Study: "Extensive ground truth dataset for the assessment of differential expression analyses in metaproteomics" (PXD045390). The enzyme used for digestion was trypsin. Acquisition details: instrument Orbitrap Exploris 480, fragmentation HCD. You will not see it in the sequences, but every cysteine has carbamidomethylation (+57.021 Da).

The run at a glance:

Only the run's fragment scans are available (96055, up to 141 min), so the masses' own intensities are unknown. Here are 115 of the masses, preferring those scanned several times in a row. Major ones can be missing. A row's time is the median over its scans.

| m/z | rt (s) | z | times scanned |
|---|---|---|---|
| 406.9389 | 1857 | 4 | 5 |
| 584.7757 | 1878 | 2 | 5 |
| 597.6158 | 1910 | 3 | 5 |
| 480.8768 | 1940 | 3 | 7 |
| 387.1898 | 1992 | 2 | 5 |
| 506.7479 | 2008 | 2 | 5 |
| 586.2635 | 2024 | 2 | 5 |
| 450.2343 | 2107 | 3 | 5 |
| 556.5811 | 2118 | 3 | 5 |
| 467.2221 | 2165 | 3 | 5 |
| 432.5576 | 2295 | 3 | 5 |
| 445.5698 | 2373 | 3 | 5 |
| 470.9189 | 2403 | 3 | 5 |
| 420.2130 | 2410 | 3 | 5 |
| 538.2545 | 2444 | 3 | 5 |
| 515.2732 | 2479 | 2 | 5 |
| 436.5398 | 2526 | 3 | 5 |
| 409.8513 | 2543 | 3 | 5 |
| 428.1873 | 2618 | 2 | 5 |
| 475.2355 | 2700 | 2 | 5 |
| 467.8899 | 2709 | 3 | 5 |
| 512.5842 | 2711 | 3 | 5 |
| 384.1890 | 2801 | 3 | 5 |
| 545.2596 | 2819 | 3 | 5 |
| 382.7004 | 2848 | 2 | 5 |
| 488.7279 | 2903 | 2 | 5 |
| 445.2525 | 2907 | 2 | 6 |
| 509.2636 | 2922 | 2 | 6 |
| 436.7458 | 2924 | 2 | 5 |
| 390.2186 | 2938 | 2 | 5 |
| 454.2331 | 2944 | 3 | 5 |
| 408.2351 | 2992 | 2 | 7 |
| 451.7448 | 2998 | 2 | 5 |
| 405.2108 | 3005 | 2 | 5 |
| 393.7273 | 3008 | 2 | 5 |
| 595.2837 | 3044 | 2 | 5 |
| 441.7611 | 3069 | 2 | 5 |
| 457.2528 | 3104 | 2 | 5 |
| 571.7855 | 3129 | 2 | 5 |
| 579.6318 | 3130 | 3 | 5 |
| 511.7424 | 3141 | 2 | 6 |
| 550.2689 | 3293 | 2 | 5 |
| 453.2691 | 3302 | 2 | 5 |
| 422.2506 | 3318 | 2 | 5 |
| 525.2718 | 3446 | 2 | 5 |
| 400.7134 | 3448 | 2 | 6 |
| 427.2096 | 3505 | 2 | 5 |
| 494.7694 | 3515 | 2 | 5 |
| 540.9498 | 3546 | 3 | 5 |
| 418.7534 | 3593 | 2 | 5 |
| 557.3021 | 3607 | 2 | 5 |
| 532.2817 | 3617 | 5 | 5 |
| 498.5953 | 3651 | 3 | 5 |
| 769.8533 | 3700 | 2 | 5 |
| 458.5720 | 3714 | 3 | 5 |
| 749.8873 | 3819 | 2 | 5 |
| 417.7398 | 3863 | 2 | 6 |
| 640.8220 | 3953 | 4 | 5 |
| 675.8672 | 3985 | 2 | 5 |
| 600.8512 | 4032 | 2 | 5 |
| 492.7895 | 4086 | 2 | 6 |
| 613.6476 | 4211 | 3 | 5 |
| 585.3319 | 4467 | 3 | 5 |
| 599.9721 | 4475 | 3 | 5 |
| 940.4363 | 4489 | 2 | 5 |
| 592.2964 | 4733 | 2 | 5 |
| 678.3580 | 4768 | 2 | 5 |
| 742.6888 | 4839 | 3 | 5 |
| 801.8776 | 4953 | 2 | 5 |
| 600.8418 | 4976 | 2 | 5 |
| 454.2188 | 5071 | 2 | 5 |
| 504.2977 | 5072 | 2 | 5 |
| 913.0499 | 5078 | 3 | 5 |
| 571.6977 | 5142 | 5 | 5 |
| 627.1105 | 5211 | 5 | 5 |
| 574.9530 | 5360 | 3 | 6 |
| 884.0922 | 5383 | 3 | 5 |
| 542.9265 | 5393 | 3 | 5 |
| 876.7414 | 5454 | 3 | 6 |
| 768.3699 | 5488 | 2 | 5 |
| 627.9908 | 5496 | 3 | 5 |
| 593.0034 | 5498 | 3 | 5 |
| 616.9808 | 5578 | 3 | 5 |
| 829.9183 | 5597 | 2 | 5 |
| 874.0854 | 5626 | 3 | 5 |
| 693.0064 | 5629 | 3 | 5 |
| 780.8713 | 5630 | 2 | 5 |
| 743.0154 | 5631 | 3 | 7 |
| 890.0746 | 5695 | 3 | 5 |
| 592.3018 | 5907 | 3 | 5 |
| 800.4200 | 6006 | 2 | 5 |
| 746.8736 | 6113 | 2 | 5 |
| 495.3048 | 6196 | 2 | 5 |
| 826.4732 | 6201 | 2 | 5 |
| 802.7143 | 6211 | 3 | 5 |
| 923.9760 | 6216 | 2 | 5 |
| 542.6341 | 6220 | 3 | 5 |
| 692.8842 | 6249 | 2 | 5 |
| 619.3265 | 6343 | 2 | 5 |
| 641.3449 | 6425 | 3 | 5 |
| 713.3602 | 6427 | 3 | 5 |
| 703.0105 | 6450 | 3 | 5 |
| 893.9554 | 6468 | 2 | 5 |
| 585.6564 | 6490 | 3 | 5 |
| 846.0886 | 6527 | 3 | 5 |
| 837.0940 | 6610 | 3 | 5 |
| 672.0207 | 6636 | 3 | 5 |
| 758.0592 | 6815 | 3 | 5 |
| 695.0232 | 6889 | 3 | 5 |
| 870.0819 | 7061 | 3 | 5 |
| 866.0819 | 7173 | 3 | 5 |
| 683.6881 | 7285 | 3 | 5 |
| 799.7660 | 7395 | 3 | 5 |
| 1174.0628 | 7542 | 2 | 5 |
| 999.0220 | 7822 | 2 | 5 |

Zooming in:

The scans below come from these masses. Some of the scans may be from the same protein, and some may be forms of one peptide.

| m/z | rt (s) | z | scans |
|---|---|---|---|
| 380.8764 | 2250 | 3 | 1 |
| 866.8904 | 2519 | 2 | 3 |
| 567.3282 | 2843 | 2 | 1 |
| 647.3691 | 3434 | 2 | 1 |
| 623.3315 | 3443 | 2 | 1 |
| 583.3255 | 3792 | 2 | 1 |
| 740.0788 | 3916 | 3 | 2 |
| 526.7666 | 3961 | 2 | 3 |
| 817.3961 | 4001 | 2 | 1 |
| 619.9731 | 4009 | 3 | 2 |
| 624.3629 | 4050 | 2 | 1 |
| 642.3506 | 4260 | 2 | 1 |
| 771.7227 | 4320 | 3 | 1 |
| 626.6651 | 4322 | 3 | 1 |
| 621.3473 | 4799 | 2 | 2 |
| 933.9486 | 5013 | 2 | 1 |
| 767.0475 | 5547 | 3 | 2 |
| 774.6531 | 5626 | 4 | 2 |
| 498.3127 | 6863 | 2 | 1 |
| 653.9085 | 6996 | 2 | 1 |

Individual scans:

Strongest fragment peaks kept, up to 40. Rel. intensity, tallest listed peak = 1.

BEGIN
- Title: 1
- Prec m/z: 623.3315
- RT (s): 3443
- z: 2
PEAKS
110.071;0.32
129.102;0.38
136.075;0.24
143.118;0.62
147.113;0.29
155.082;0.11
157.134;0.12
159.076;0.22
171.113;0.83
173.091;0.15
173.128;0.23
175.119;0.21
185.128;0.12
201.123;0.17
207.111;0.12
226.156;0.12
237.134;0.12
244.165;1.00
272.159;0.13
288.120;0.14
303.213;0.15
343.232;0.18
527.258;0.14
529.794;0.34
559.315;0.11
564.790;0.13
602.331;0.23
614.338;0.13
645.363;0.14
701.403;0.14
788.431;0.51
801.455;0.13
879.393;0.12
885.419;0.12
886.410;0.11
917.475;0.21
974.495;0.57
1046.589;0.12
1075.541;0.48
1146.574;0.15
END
Fragment annotation: 129.102 y1-H2O | 143.118 a2 | 147.113 y1 | 155.082 AT-H2O internal | 159.076 TG internal | 171.113 b2 | 173.091 AT internal | 226.156 y2-H2O | 244.165 y2 | 272.159 b3 | 288.120 TGE internal | 343.232 y3 | 564.790 y11-H2O²⁺ | 602.331 y5 | 701.403 y6 | 788.431 y7 | 885.419 b9-H2O | 917.475 y8 | 974.495 y9 | 1075.541 y10 | 1146.574 y11
Putative peptide: VATGESVCVVPK 99%
Protein: LysR family transcriptional regulator (pRL110481, Q1M5Q5, Rhizobium johnstonii)

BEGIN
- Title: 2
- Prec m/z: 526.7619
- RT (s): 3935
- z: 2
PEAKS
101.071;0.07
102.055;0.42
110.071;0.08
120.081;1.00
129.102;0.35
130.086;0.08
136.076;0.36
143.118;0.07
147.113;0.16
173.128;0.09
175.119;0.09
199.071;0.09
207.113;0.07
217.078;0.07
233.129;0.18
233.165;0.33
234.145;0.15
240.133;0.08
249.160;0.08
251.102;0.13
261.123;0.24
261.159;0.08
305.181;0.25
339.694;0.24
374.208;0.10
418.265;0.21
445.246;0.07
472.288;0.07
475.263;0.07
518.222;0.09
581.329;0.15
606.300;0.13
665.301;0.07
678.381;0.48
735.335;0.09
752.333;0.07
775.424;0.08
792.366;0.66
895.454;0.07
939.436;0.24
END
Fragment annotation: 102.055 Imm-E | 120.081 Imm-F | 175.119 y1 | 233.165 a2 | 261.159 b2 | 475.263 y4 | 606.300 y5 | 665.301 b6 | 735.335 y6 | 792.366 y7 | 939.436 y8
Putative peptide: IFGEMSVNR 99%
Protein: Flagellar biosynthesis protein FliO (RL2641, Q1MFZ4, Rhizobium johnstonii)
Likely co-fragmented peptide: QKYDFSEPYIASK (3+, m/z 525.93): 147.113 y1 | 234.145 y2 | 305.181 y3 | 418.265 y4 | 581.329 y5 | 678.381 y6

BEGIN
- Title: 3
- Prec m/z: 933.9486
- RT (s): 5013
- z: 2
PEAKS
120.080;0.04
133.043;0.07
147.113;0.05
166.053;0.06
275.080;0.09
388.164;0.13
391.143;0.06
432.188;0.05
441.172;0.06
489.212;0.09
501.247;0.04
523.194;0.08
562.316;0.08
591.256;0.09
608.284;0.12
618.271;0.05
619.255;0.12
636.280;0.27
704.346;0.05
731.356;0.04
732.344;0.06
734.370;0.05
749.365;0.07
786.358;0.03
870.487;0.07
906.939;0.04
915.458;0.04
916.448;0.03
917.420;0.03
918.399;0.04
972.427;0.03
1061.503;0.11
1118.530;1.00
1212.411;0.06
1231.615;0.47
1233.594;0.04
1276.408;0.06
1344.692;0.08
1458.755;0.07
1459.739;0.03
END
Fragment annotation: 120.080 Imm-F | 133.043 Imm-C(cam) | 147.113 y1 | 275.080 CN internal | 388.164 CNL internal | 391.143 b3-H2O | 489.212 TCNL internal | 501.247 CNLI internal | 523.194 b4 | 562.316 y6 | 608.284 a5 | 618.271 b5-H2O | 619.255 b5-NH3 | 636.280 b5 | 731.356 b6-H2O | 732.344 b6-NH3 | 734.370 y8 | 749.365 b6 | 915.458 y10-NH3 | 917.420 b8-H2O | 918.399 b8-NH3 | 1061.503 y11 | 1118.530 y12 | 1231.615 y13 | 1344.692 y14 | 1458.755 y15
Putative peptide: FTCNLIGEPTGDSSAGIK 90%
Protein: Conserved hypothetical exported protein (RL2647, Q1MFY8, Rhizobium johnstonii)

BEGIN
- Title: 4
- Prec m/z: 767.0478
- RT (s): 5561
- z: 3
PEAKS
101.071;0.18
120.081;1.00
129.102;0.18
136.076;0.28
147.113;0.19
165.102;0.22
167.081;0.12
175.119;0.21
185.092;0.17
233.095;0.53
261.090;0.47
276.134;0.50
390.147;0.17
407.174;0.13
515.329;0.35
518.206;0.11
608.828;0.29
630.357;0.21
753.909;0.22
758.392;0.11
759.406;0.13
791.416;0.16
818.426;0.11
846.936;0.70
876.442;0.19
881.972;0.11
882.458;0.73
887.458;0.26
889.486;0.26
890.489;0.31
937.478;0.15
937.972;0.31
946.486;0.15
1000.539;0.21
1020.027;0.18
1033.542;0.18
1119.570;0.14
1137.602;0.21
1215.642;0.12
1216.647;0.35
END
Fragment annotation: -
Putative peptide: no reliable match

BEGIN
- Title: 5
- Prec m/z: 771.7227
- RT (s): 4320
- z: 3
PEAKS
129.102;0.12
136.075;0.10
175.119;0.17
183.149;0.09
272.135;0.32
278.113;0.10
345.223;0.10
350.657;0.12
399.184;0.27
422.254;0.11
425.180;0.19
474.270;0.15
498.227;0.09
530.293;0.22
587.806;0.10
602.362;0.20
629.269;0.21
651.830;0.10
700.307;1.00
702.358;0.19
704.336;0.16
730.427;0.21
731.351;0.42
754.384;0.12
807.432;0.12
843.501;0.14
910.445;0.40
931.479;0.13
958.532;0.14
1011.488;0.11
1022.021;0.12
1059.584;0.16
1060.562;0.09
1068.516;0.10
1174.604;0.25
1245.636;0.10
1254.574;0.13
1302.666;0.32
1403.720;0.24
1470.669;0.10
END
Fragment annotation: 175.119 y1 | 272.135 b2 | 345.223 y3 | 350.657 b6²⁺ | 399.184 b7²⁺ | 422.254 y7²⁺ | 474.270 y4 | 498.227 b4 | 530.293 y9²⁺ | 587.806 y10²⁺ | 602.362 y5 | 629.269 b5 | 651.830 y12²⁺ | 700.307 b6 | 702.358 y13²⁺ | 730.427 y6 | 807.432 y15²⁺ | 843.501 y7 | 910.445 b8 | 958.532 y8 | 1011.488 b9 | 1059.584 y9 | 1068.516 b10 | 1174.604 y10 | 1245.636 y11 | 1254.574 b12 | 1302.666 y12 | 1403.720 y13 | 1470.669 b14
Putative peptide: RDPEMAPITGADTDLQKEVAR 99%
Protein: Flagellar biosynthesis protein FliO (RL2641, Q1MFZ4, Rhizobium johnstonii)

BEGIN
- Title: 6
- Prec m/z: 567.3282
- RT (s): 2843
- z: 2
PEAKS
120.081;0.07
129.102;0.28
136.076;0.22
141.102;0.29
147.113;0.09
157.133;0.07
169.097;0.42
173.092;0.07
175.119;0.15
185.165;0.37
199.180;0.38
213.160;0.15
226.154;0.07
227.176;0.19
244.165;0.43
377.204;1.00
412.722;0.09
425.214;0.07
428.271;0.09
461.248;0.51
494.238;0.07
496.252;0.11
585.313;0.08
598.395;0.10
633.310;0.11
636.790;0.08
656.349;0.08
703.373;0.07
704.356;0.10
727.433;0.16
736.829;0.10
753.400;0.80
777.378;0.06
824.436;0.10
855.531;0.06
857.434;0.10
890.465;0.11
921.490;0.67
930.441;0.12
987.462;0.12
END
Fragment annotation: 141.102 PA-CO internal | 169.097 PA internal | 175.119 y1 | 185.165 a2 | 213.160 b2 | 377.204 y7²⁺ | 412.722 y8²⁺ | 461.248 y9²⁺ | 585.313 y5 | 656.349 y6 | 753.400 y7 | 824.436 y8 | 921.490 y9
Putative peptide: IVPAPANQAPR 99%
Protein: Flagellar biosynthesis protein FliO (RL2641, Q1MFZ4, Rhizobium johnstonii)
Likely co-fragmented peptide: YDKEVAALPK (2+, m/z 567.31): 147.113 y1 | 244.165 y2 | 598.395 y6 | 727.433 y7 | 777.378 b7 | 855.531 y8 | 890.465 b8

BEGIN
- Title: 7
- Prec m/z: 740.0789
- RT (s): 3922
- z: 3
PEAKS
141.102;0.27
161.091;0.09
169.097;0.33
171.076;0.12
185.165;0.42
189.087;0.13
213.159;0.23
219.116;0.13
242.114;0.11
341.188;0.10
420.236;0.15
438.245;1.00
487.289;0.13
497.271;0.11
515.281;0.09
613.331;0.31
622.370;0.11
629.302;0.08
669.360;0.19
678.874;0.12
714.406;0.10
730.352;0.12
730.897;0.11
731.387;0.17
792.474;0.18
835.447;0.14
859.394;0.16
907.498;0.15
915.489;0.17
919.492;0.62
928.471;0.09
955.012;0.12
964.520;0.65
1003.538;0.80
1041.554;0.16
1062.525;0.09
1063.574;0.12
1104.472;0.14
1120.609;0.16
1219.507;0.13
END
Relative to scan 6, this peptide measures about 1084.57 Da heavier. Recurring here: that scan's b2. Shifted by that mass, divided by the ion's charge: scan 6's y7²⁺ to 919.492 (y18²⁺ here), y8²⁺ to 955.012 (y19²⁺ here), y9²⁺ to 1003.538 (y20²⁺ here).
Fragment annotation: 185.165 a2 | 213.159 b2 | 669.360 y20³⁺ | 678.874 y13²⁺ | 835.447 y16²⁺ | 919.492 y18²⁺ | 955.012 y19²⁺ | 1003.538 y20²⁺
Putative peptide: IVPAPANQAPRPGAPQPGNLPR 90%
Protein: Flagellar biosynthesis protein FliO (RL2641, Q1MFZ4, Rhizobium johnstonii)
Likely co-fragmented peptide: TSADGGMETSYGFR (2+, m/z 739.81): 189.087 b2 | 629.302 y5 | 730.352 y6 | 859.394 y7 | 1104.472 y10 | 1219.507 y11

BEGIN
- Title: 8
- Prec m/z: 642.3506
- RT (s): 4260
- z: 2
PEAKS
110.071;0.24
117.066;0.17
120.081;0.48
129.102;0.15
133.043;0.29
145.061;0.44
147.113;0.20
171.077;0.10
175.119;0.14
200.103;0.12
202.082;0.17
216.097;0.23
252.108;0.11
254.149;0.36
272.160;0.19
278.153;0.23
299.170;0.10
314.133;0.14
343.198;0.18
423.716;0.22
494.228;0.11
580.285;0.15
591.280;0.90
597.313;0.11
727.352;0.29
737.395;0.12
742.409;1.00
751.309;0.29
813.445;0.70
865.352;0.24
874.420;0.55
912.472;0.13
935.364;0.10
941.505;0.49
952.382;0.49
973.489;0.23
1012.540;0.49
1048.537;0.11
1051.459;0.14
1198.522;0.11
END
Fragment annotation: 175.119 y1 | 254.149 b3-H2O | 272.160 b3 | 343.198 b4 | 742.409 y6 | 813.445 y7 | 941.505 y8 | 1012.540 y9
Putative peptide: ASIAQAPVELER 90%
Protein: Fe(3+)-transport system permease protein SfuB (fbpB, A0A2K9Z9K5, Rhizobium leguminosarum)
Likely co-fragmented peptide: SGAINHFFVSNCPSEMK (3+, m/z 642.29): 145.061 b2 | 147.113 y1 | 216.097 b3 | 278.153 y2 | 494.228 y4 | 580.285 b6 | 591.280 y5 | 727.352 b7 | 751.309 y6 | 865.352 y7 | 874.420 b8 | 952.382 y8 | 973.489 b9 | 1051.459 y9 | 1198.522 y10

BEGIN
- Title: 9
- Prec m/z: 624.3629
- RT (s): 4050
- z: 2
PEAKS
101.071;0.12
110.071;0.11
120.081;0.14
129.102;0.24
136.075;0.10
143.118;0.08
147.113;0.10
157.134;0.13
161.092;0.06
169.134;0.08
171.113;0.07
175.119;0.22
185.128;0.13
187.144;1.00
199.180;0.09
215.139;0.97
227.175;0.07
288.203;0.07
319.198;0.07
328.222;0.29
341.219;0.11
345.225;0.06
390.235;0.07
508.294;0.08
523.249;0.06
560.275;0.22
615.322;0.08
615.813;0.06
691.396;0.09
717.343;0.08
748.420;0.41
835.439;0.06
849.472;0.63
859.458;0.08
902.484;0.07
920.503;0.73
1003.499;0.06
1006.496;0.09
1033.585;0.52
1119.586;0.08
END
Fragment annotation: 129.102 y1-H2O | 147.113 y1 | 157.134 LA-CO internal | 185.128 LA internal | 187.144 a2 | 199.180 LL-CO internal | 215.139 b2 | 227.175 LL internal | 319.198 y3 | 328.222 b3 | 390.235 y4 | 508.294 y11-H2O²⁺ | 691.396 y7 | 748.420 y8 | 849.472 y9 | 920.503 y10 | 1033.585 y11
Putative peptide: TLLATGSTIATAK 99%
Protein: LysR family transcriptional regulator (pRL110481, Q1M5Q5, Rhizobium johnstonii)

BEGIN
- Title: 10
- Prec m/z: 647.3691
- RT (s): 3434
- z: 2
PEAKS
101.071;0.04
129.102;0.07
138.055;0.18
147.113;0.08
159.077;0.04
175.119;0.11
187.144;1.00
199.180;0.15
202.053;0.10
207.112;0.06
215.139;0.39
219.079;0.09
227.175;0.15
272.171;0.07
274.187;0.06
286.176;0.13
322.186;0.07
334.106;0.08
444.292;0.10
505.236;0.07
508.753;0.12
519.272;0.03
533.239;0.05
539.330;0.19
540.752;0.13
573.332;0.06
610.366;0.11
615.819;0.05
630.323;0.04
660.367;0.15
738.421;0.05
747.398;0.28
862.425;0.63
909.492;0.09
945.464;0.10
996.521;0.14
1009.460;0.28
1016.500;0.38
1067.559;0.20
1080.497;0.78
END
Fragment annotation: 101.071 Imm-Q | 175.119 y1 | 199.180 a2 | 227.175 b2 | 272.171 y2 | 539.330 y5 | 610.366 y6 | 738.421 y7 | 909.492 y9 | 996.521 y10 | 1067.559 y11
Putative peptide: LLASGNQAPVAPR 99%
Protein: Fe(3+)-transport system permease protein SfuB (fbpB, A0A2K9Z9K5, Rhizobium leguminosarum)

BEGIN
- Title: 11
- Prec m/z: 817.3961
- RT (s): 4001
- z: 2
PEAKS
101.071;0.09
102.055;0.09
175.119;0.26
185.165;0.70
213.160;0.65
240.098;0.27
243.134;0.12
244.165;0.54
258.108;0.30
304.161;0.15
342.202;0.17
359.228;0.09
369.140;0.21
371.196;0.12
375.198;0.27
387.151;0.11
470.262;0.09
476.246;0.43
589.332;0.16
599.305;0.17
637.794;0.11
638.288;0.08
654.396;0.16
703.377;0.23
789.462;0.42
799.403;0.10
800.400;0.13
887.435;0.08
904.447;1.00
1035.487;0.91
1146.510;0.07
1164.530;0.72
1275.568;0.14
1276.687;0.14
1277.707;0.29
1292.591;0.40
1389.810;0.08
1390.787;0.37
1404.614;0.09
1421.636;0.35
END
Fragment annotation: 101.071 Imm-Q | 102.055 Imm-E | 175.119 y1 | 185.165 a2 | 213.160 b2 | 240.098 EQ-H2O internal | 243.134 LE internal | 258.108 EQ internal | 304.161 y2 | 342.202 b3 | 369.140 EQE-H2O internal | 371.196 LEQ internal | 375.198 y3 | 387.151 EQE internal | 470.262 b4 | 476.246 y4 | 589.332 y5 | 599.305 b5 | 637.794 y11-H2O²⁺ | 638.288 y11-NH3²⁺ | 703.377 y6 | 799.403 y7-H2O | 904.447 y8 | 1035.487 y9 | 1146.510 y10-H2O | 1164.530 y10 | 1275.568 y11-NH3 | 1292.591 y11 | 1404.614 y12-NH3 | 1421.636 y12
Putative peptide: VLEQEMSNNLTAER 99%
Protein: Flagellar biosynthesis protein FliO (RL2641, Q1MFZ4, Rhizobium johnstonii)

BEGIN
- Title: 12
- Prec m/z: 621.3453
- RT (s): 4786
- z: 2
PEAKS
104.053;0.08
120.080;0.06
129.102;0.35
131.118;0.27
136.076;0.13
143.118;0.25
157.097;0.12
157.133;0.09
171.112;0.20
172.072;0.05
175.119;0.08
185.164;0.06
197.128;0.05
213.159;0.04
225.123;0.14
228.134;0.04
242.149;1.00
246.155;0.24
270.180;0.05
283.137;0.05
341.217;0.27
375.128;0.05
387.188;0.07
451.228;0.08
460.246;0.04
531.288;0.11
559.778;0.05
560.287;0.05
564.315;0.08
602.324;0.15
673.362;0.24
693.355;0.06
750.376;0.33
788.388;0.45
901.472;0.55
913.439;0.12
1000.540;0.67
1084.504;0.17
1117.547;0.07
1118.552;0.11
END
Fragment annotation: 143.118 AV-CO internal | 171.112 AV internal | 175.119 y1 | 185.164 VL-CO internal | 213.159 VL internal | 225.123 b2-NH3 | 228.134 QV internal | 242.149 b2 | 246.155 y2 | 341.217 b3 | 460.246 y4 | 531.288 y5 | 602.324 y6 | 673.362 y7 | 788.388 y8 | 901.472 y9 | 1000.540 y10
Putative peptide: LQVLDAAAVDAR 99%
Protein: Flagellar biosynthesis protein FliO (RL2641, Q1MFZ4, Rhizobium johnstonii)
Likely co-fragmented peptide: GVGNYGEIFER (2+, m/z 620.80): 157.097 b2 | 451.228 y3 | 564.315 y4 | 693.355 y5 | 750.376 y6 | 913.439 y7 | 1084.504 y9

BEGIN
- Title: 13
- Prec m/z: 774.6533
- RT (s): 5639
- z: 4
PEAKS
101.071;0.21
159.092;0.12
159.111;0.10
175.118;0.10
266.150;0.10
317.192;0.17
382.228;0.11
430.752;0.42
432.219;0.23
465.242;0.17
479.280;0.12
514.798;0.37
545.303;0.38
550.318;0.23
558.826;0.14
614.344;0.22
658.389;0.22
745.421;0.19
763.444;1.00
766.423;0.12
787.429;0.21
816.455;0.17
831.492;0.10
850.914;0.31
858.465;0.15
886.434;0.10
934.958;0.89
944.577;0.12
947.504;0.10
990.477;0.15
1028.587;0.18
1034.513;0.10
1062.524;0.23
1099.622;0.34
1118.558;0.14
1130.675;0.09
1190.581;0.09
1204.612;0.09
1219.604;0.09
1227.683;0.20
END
Fragment annotation: 101.071 Imm-Q | 175.118 y1 | 266.150 APP internal | 317.192 y3 | 382.228 b7²⁺ | 430.752 b8²⁺ | 432.219 y4 | 465.242 PPAAQ internal | 479.280 b9²⁺ | 514.798 b10²⁺ | 545.303 y5 | 550.318 b11²⁺ | 614.344 b12²⁺ | 658.389 y6 | 763.444 b7 | 787.429 y7 | 850.914 y16²⁺ | 858.465 y8 | 886.434 y17²⁺ | 934.958 y18²⁺ | 990.477 y19-NH3²⁺ | 1028.587 b10 | 1034.513 y20²⁺ | 1099.622 b11 | 1118.558 y22²⁺ | 1204.612 y12 | 1219.604 b24²⁺ | 1227.683 b12
Putative peptide: PLERPVAPPAAQPAPFHDTSSAAEILDAAR 99%
Protein: Flagellar biosynthesis protein FliO (RL2641, Q1MFZ4, Rhizobium johnstonii)

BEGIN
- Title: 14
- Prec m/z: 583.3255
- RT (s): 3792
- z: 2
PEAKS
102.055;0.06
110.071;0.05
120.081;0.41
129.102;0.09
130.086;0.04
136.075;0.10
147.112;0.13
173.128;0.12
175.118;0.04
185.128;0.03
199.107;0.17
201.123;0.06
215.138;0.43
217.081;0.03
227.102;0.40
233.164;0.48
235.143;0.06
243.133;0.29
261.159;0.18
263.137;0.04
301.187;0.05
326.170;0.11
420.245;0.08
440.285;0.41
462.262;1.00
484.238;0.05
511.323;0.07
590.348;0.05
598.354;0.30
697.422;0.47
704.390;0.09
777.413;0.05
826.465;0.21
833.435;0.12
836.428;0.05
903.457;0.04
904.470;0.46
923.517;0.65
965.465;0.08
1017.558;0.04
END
Fragment annotation: 102.055 Imm-E | 129.102 y1-H2O | 130.086 y1-NH3 | 147.112 y1 | 199.107 EP-CO internal | 215.138 a2 | 227.102 EP internal | 243.133 b2 | 326.170 PEV internal | 440.285 y4 | 462.262 y9²⁺ | 484.238 PEVSA internal | 511.323 y5 | 598.354 y6 | 697.422 y7 | 826.465 y8 | 923.517 y9
Putative peptide: IEPEVSAPPVK 99%
Protein: Flagellar biosynthesis protein FliO (RL2641, Q1MFZ4, Rhizobium johnstonii)
Likely co-fragmented peptide: FLAENGITATK (2+, m/z 582.82): 261.159 b2 | 420.245 y4 | 590.348 y6 | 704.390 y7 | 833.435 y8 | 904.470 y9 | 1017.558 y10

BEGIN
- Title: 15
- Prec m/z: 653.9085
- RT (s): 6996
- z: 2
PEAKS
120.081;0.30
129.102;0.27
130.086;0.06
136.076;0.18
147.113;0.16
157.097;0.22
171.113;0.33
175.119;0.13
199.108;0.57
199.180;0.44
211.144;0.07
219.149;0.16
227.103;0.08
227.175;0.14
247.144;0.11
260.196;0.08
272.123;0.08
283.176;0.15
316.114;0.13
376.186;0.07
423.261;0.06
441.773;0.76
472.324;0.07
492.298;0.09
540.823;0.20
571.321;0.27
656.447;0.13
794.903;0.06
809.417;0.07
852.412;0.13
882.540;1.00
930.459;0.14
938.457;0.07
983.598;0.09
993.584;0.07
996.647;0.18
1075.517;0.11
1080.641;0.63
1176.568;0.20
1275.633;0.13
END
Fragment annotation: 171.113 PT-CO internal | 175.119 y1 | 199.108 PT internal | 199.180 a2 | 211.144 IP internal | 227.103 PE internal | 227.175 b2 | 441.773 y8²⁺ | 472.324 y4 | 492.298 y9²⁺ | 540.823 y10²⁺ | 656.447 y6 | 882.540 y8 | 1080.641 y10
Putative peptide: LIPTPEALLLAR 99%
Protein: LysR family transcriptional regulator (pRL110481, Q1M5Q5, Rhizobium johnstonii)
Likely co-fragmented peptide: VGVDAEIVTHEWAEYLK (3+, m/z 653.67): 147.113 y1 | 157.097 b2 | 260.196 y2 | 423.261 y3 | 809.417 y6 | 938.457 y7 | 1075.517 y8 | 1176.568 y9 | 1275.633 y10

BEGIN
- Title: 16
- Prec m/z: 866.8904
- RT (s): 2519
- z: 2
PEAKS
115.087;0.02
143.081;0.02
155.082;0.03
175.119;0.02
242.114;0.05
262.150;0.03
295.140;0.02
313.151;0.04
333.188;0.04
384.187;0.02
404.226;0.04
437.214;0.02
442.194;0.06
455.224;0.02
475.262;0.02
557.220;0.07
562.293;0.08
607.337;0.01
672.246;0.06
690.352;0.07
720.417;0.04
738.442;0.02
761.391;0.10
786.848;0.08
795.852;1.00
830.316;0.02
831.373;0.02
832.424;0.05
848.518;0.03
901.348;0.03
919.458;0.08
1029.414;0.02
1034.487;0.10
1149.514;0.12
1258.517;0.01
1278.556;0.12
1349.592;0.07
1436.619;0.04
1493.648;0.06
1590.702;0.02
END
Fragment annotation: 115.087 a2 | 143.081 b2 | 155.082 PG internal | 175.119 y1 | 242.114 PGS internal | 262.150 y2 | 313.151 APGS internal | 333.188 y3 | 384.187 b5 | 404.226 y4 | 437.214 b6-H2O | 442.194 PGSAE internal | 455.224 b6 | 475.262 y5 | 557.220 PGSAED internal | 562.293 y6 | 690.352 y7 | 761.391 y8 | 786.848 y17-H2O²⁺ | 795.852 y17²⁺ | 831.373 y18²⁺ | 832.424 y9 | 901.348 b10 | 919.458 y10 | 1034.487 y11 | 1149.514 y12 | 1258.517 b14 | 1278.556 y13 | 1349.592 y14 | 1436.619 y15 | 1493.648 y16 | 1590.702 y17
Putative peptide: AAPGSAEDDSAAQSAAASR 99%
Protein: Flagellar biosynthesis protein FliO (RL2641, Q1MFZ4, Rhizobium johnstonii)

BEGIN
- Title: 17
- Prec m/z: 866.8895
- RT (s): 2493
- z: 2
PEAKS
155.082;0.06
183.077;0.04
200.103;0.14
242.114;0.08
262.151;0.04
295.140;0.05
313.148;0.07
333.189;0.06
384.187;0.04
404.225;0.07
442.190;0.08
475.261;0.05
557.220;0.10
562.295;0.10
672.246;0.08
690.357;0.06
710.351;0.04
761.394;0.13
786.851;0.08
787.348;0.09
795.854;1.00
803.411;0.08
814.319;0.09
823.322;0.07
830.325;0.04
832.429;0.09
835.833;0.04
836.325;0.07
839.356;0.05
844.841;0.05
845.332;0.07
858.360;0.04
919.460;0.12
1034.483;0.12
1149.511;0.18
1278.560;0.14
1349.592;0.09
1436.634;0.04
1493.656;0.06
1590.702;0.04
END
The same precursor as scan 16 and at about the same time. Recurring here: that scan's y11, y12, y13, y14, y15, y16, y17 and y17²⁺.
Fragment annotation: 155.082 PG internal | 200.103 AQ internal | 242.114 PGS internal | 262.151 y2 | 333.189 y3 | 384.187 b5 | 404.225 y4 | 475.261 y5 | 557.220 PGSAED internal | 562.295 y6 | 690.357 y7 | 761.394 y8 | 786.851 y17-H2O²⁺ | 787.348 y17-NH3²⁺ | 795.854 y17²⁺ | 814.319 b9 | 832.429 y9 | 919.460 y10 | 1034.483 y11 | 1149.511 y12 | 1278.560 y13 | 1349.592 y14 | 1436.634 y15 | 1493.656 y16 | 1590.702 y17
Putative peptide: AAPGSAEDDSAAQSAAASR 99%
Protein: Flagellar biosynthesis protein FliO (RL2641, Q1MFZ4, Rhizobium johnstonii)

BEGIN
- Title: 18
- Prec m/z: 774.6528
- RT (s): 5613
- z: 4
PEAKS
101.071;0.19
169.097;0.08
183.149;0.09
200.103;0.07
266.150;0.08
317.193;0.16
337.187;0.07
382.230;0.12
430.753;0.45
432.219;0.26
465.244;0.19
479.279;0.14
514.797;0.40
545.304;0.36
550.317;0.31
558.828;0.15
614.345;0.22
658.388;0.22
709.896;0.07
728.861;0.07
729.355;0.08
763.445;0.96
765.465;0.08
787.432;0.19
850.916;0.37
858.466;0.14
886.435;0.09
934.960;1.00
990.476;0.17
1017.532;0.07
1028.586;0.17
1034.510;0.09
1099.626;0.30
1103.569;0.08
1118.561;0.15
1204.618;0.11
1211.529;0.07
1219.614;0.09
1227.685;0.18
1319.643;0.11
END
Same precursor as scan 13 and at about the same time. Recurring here: scan 13's y7, y8, y12, y16²⁺, y17²⁺, y18²⁺, y20²⁺ and y22²⁺.
Fragment annotation: 101.071 Imm-Q | 169.097 AP internal | 183.149 a2 | 200.103 AQ internal | 266.150 APP internal | 317.193 y3 | 337.187 APPA internal | 382.230 b7²⁺ | 430.753 b8²⁺ | 432.219 y4 | 465.244 PPAAQ internal | 479.279 b9²⁺ | 514.797 b10²⁺ | 545.304 y5 | 550.317 b11²⁺ | 614.345 b12²⁺ | 658.388 y6 | 728.861 y14²⁺ | 763.445 b7 | 787.432 y7 | 850.916 y16²⁺ | 858.466 y8 | 886.435 y17²⁺ | 934.960 y18²⁺ | 990.476 y19-NH3²⁺ | 1028.586 b10 | 1034.510 y20²⁺ | 1099.626 b11 | 1103.569 y11 | 1118.561 y22²⁺ | 1204.618 y12 | 1219.614 b24²⁺ | 1227.685 b12 | 1319.643 y13
Putative peptide: PLERPVAPPAAQPAPFHDTSSAAEILDAAR 99%
Protein: Flagellar biosynthesis protein FliO (RL2641, Q1MFZ4, Rhizobium johnstonii)

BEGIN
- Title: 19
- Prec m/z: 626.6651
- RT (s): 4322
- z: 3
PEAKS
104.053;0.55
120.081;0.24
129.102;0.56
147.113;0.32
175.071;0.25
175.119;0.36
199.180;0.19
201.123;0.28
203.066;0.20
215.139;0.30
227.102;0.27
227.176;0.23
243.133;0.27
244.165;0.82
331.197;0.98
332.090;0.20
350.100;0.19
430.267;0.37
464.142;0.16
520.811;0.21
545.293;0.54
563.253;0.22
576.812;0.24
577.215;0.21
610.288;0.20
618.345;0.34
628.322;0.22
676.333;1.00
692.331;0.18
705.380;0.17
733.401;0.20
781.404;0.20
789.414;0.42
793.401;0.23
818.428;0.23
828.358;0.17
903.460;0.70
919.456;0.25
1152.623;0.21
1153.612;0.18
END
Relative to scan 14, this peptide measures about 712.34 Da heavier. The peaks in common include that scan's b2. Moved by the same mass, divided by the ion's charge: scan 14's y4 to 1152.623 (y11 here), y9²⁺ to 818.428 (y16²⁺ here).
Fragment annotation: 104.053 Imm-M | 175.119 y1 | 215.139 a2 | 243.133 b2 | 576.812 y11²⁺ | 705.380 y14²⁺ | 781.404 b15²⁺ | 818.428 y16²⁺ | 1152.623 y11
Putative peptide: IEPEVSAPPVKDMPAAAR 90%
Protein: Flagellar biosynthesis protein FliO (RL2641, Q1MFZ4, Rhizobium johnstonii)
Likely co-fragmented peptide: DSM[+15.9949]NLMDVSPK (2+, m/z 626.78): 147.113 y1 | 203.066 b2 | 244.165 y2 | 331.197 y3 | 350.100 b3 | 430.267 y4 | 464.142 b4 | 545.293 y5 | 676.333 y6 | 789.414 y7 | 903.460 y8

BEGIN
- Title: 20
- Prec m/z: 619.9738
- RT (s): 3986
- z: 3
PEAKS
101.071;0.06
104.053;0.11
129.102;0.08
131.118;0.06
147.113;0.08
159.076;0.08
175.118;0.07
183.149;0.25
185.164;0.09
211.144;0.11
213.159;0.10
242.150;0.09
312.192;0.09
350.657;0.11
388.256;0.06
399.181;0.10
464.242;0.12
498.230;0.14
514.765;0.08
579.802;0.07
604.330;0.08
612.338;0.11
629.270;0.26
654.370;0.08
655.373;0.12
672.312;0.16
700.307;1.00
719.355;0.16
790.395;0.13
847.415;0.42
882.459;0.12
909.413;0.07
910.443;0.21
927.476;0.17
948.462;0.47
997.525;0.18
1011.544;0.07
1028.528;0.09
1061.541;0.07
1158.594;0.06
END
Compared with scan 5, this peptide measures about 455.25 Da lighter. Recurring here: scan 5's b4, b5, b6, b6²⁺, b7²⁺ and b8. Moved by the same mass: scan 5's y5 to 147.113 (y1 here), y7 to 388.256 (y3 here), y9 to 604.330 (y5 here), y10 to 719.355 (y6 here), y11 to 790.395 (y7 here).
Fragment annotation: 101.071 Imm-Q | 104.053 Imm-M | 129.102 y1-H2O | 147.113 y1 | 159.076 TG internal | 183.149 PI-CO internal | 211.144 PI internal | 242.150 LQ internal | 312.192 PIT internal | 350.657 b6²⁺ | 388.256 y3 | 399.181 b7²⁺ | 498.230 b4 | 579.802 y11²⁺ | 604.330 y5 | 629.270 b5 | 672.312 a6 | 700.307 b6 | 719.355 y6 | 790.395 y7 | 847.415 y8 | 910.443 b8 | 948.462 y9 | 1061.541 y10 | 1158.594 y11
Putative peptide: RDPEMAPITGADTDLQK 99%
Protein: Flagellar biosynthesis protein FliO (RL2641, Q1MFZ4, Rhizobium johnstonii)

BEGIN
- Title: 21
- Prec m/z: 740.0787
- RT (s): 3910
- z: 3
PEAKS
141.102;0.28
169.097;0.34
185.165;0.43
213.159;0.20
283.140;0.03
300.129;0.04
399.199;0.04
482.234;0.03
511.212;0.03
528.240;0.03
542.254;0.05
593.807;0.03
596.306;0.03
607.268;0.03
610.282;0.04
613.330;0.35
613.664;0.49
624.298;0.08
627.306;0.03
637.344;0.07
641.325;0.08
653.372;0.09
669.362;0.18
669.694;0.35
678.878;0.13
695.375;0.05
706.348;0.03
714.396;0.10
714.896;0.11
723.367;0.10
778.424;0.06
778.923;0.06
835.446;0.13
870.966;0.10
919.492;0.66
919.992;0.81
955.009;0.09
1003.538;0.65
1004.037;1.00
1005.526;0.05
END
The same precursor as scan 7 and at about the same time. The peaks in common include scan 7's b2, y13²⁺, y16²⁺, y18²⁺, y19²⁺, y20²⁺ and y20³⁺.
Fragment annotation: 185.165 a2 | 213.159 b2 | 283.140 PAN internal | 482.234 PANQA internal | 653.372 y6 | 669.362 y20³⁺ | 669.694 y20³⁺ iso1 | 678.878 y13²⁺ | 714.396 y14²⁺ | 714.896 y14²⁺ iso1 | 778.424 y15²⁺ | 778.923 y15²⁺ iso1 | 835.446 y16²⁺ | 870.966 y17²⁺ | 919.492 y18²⁺ | 919.992 y18²⁺ iso1 | 955.009 y19²⁺ | 1003.538 y20²⁺ | 1004.037 y20²⁺ iso1
Putative peptide: IVPAPANQAPRPGAPQPGNLPR 90%
Protein: Flagellar biosynthesis protein FliO (RL2641, Q1MFZ4, Rhizobium johnstonii)

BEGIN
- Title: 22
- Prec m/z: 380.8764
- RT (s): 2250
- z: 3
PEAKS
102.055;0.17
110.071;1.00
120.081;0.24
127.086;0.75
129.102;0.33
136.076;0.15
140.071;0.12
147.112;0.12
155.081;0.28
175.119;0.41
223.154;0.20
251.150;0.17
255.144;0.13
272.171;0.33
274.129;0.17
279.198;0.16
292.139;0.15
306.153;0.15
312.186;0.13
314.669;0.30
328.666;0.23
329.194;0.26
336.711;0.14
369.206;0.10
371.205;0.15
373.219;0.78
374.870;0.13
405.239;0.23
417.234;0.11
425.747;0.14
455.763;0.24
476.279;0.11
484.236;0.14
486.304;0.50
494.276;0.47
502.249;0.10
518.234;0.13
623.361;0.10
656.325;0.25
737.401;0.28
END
Fragment annotation: 102.055 a1 | 110.071 Imm-H | 175.119 y1 | 279.198 y4²⁺ | 336.711 y5²⁺ | 374.870 precursor-H2O³⁺ | 405.239 y6²⁺ | 455.763 y7²⁺
Putative peptide: ETTHDLLRR 85%
Likely co-fragmented peptide: GPHINHLTPR (3+, m/z 381.21): 155.081 b2 | 272.171 y2 | 292.139 b3 | 373.219 y3 | 486.304 y4 | 623.361 y5 | 656.325 b6 | 737.401 y6

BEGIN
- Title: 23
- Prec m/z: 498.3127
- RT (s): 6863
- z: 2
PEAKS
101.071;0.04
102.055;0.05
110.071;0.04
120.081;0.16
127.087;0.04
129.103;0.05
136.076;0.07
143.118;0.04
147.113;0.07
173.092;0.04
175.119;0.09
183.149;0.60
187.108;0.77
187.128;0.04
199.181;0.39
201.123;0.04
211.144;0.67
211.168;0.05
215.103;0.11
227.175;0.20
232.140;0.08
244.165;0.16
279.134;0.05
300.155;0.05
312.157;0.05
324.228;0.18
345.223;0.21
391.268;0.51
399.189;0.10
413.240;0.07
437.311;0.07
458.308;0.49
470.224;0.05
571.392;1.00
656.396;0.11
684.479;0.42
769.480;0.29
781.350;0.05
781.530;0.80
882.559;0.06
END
Fragment annotation: 175.119 y1 | 183.149 PL-CO internal | 187.108 a2 | 199.181 LI-CO internal | 211.144 PL internal | 215.103 b2 | 227.175 LI internal | 232.140 y2 | 312.157 b3 | 324.228 PLI internal | 345.223 y3 | 391.268 y7²⁺ | 437.311 PLIL internal | 458.308 y4 | 571.392 y5 | 684.479 y6 | 781.530 y7
Putative peptide: DVPLILIGR 90%
Protein: LysR family transcriptional regulator (pRL110481, Q1M5Q5, Rhizobium johnstonii)

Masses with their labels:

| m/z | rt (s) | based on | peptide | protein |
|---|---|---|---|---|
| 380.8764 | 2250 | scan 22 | ETTHDLLRR | - |
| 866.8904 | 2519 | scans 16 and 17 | AAPGSAEDDSAAQSAAASR | Flagellar biosynthesis protein FliO (Q1MFZ4) |
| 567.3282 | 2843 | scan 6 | IVPAPANQAPR | Flagellar biosynthesis protein FliO (Q1MFZ4) |
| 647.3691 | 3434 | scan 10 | LLASGNQAPVAPR | fbpB |
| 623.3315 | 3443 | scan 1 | VATGESVCVVPK | LysR family transcriptional regulator (Q1M5Q5) |
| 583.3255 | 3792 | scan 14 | IEPEVSAPPVK | Flagellar biosynthesis protein FliO (Q1MFZ4) |
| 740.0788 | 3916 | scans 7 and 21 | IVPAPANQAPRPGAPQPGNLPR | Flagellar biosynthesis protein FliO (Q1MFZ4) |
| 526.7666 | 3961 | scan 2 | IFGEMSVNR | Flagellar biosynthesis protein FliO (Q1MFZ4) |
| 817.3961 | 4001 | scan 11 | VLEQEMSNNLTAER | Flagellar biosynthesis protein FliO (Q1MFZ4) |
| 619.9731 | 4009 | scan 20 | RDPEMAPITGADTDLQK | Flagellar biosynthesis protein FliO (Q1MFZ4) |
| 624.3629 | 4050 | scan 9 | TLLATGSTIATAK | LysR family transcriptional regulator (Q1M5Q5) |
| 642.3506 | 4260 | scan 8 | ASIAQAPVELER | fbpB |
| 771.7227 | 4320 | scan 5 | RDPEMAPITGADTDLQKEVAR | Flagellar biosynthesis protein FliO (Q1MFZ4) |
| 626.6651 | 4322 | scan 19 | IEPEVSAPPVKDMPAAAR | Flagellar biosynthesis protein FliO (Q1MFZ4) |
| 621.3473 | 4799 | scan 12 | LQVLDAAAVDAR | Flagellar biosynthesis protein FliO (Q1MFZ4) |
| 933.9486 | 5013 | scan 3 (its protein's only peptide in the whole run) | FTCNLIGEPTGDSSAGIK | Conserved hypothetical exported protein (Q1MFY8) (rests on one peptide) |
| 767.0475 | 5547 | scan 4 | unknown | - |
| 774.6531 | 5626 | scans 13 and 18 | PLERPVAPPAAQPAPFHDTSSAAEILDAAR | Flagellar biosynthesis protein FliO (Q1MFZ4) |
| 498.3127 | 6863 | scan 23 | DVPLILIGR | LysR family transcriptional regulator (Q1M5Q5) |
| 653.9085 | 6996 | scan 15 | LIPTPEALLLAR | LysR family transcriptional regulator (Q1M5Q5) |

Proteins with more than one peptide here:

- Scans 1, 9, 15 and 23: 4 peptides of LysR family transcriptional regulator (pRL110481, Q1M5Q5, Rhizobium johnstonii). These scans cover residues 11-23, 55-66, 163-174 and 191-199 of its 301 residues.
- Scans 2, 5, 6, 7, 11, 12, 13, 14, 16, 17, 18, 19, 20 and 21: 11 peptides of Flagellar biosynthesis protein FliO (RL2641, Q1MFZ4, Rhizobium johnstonii). These scans cover residues 55-66, 205-234, 243-279 and 285-350 of its 352 residues.
- Scans 8 and 10: 2 peptides of Fe(3+)-transport system permease protein SfuB (fbpB, A0A2K9Z9K5, Rhizobium leguminosarum). These scans cover residues 30-42 and 446-457 of its 555 residues.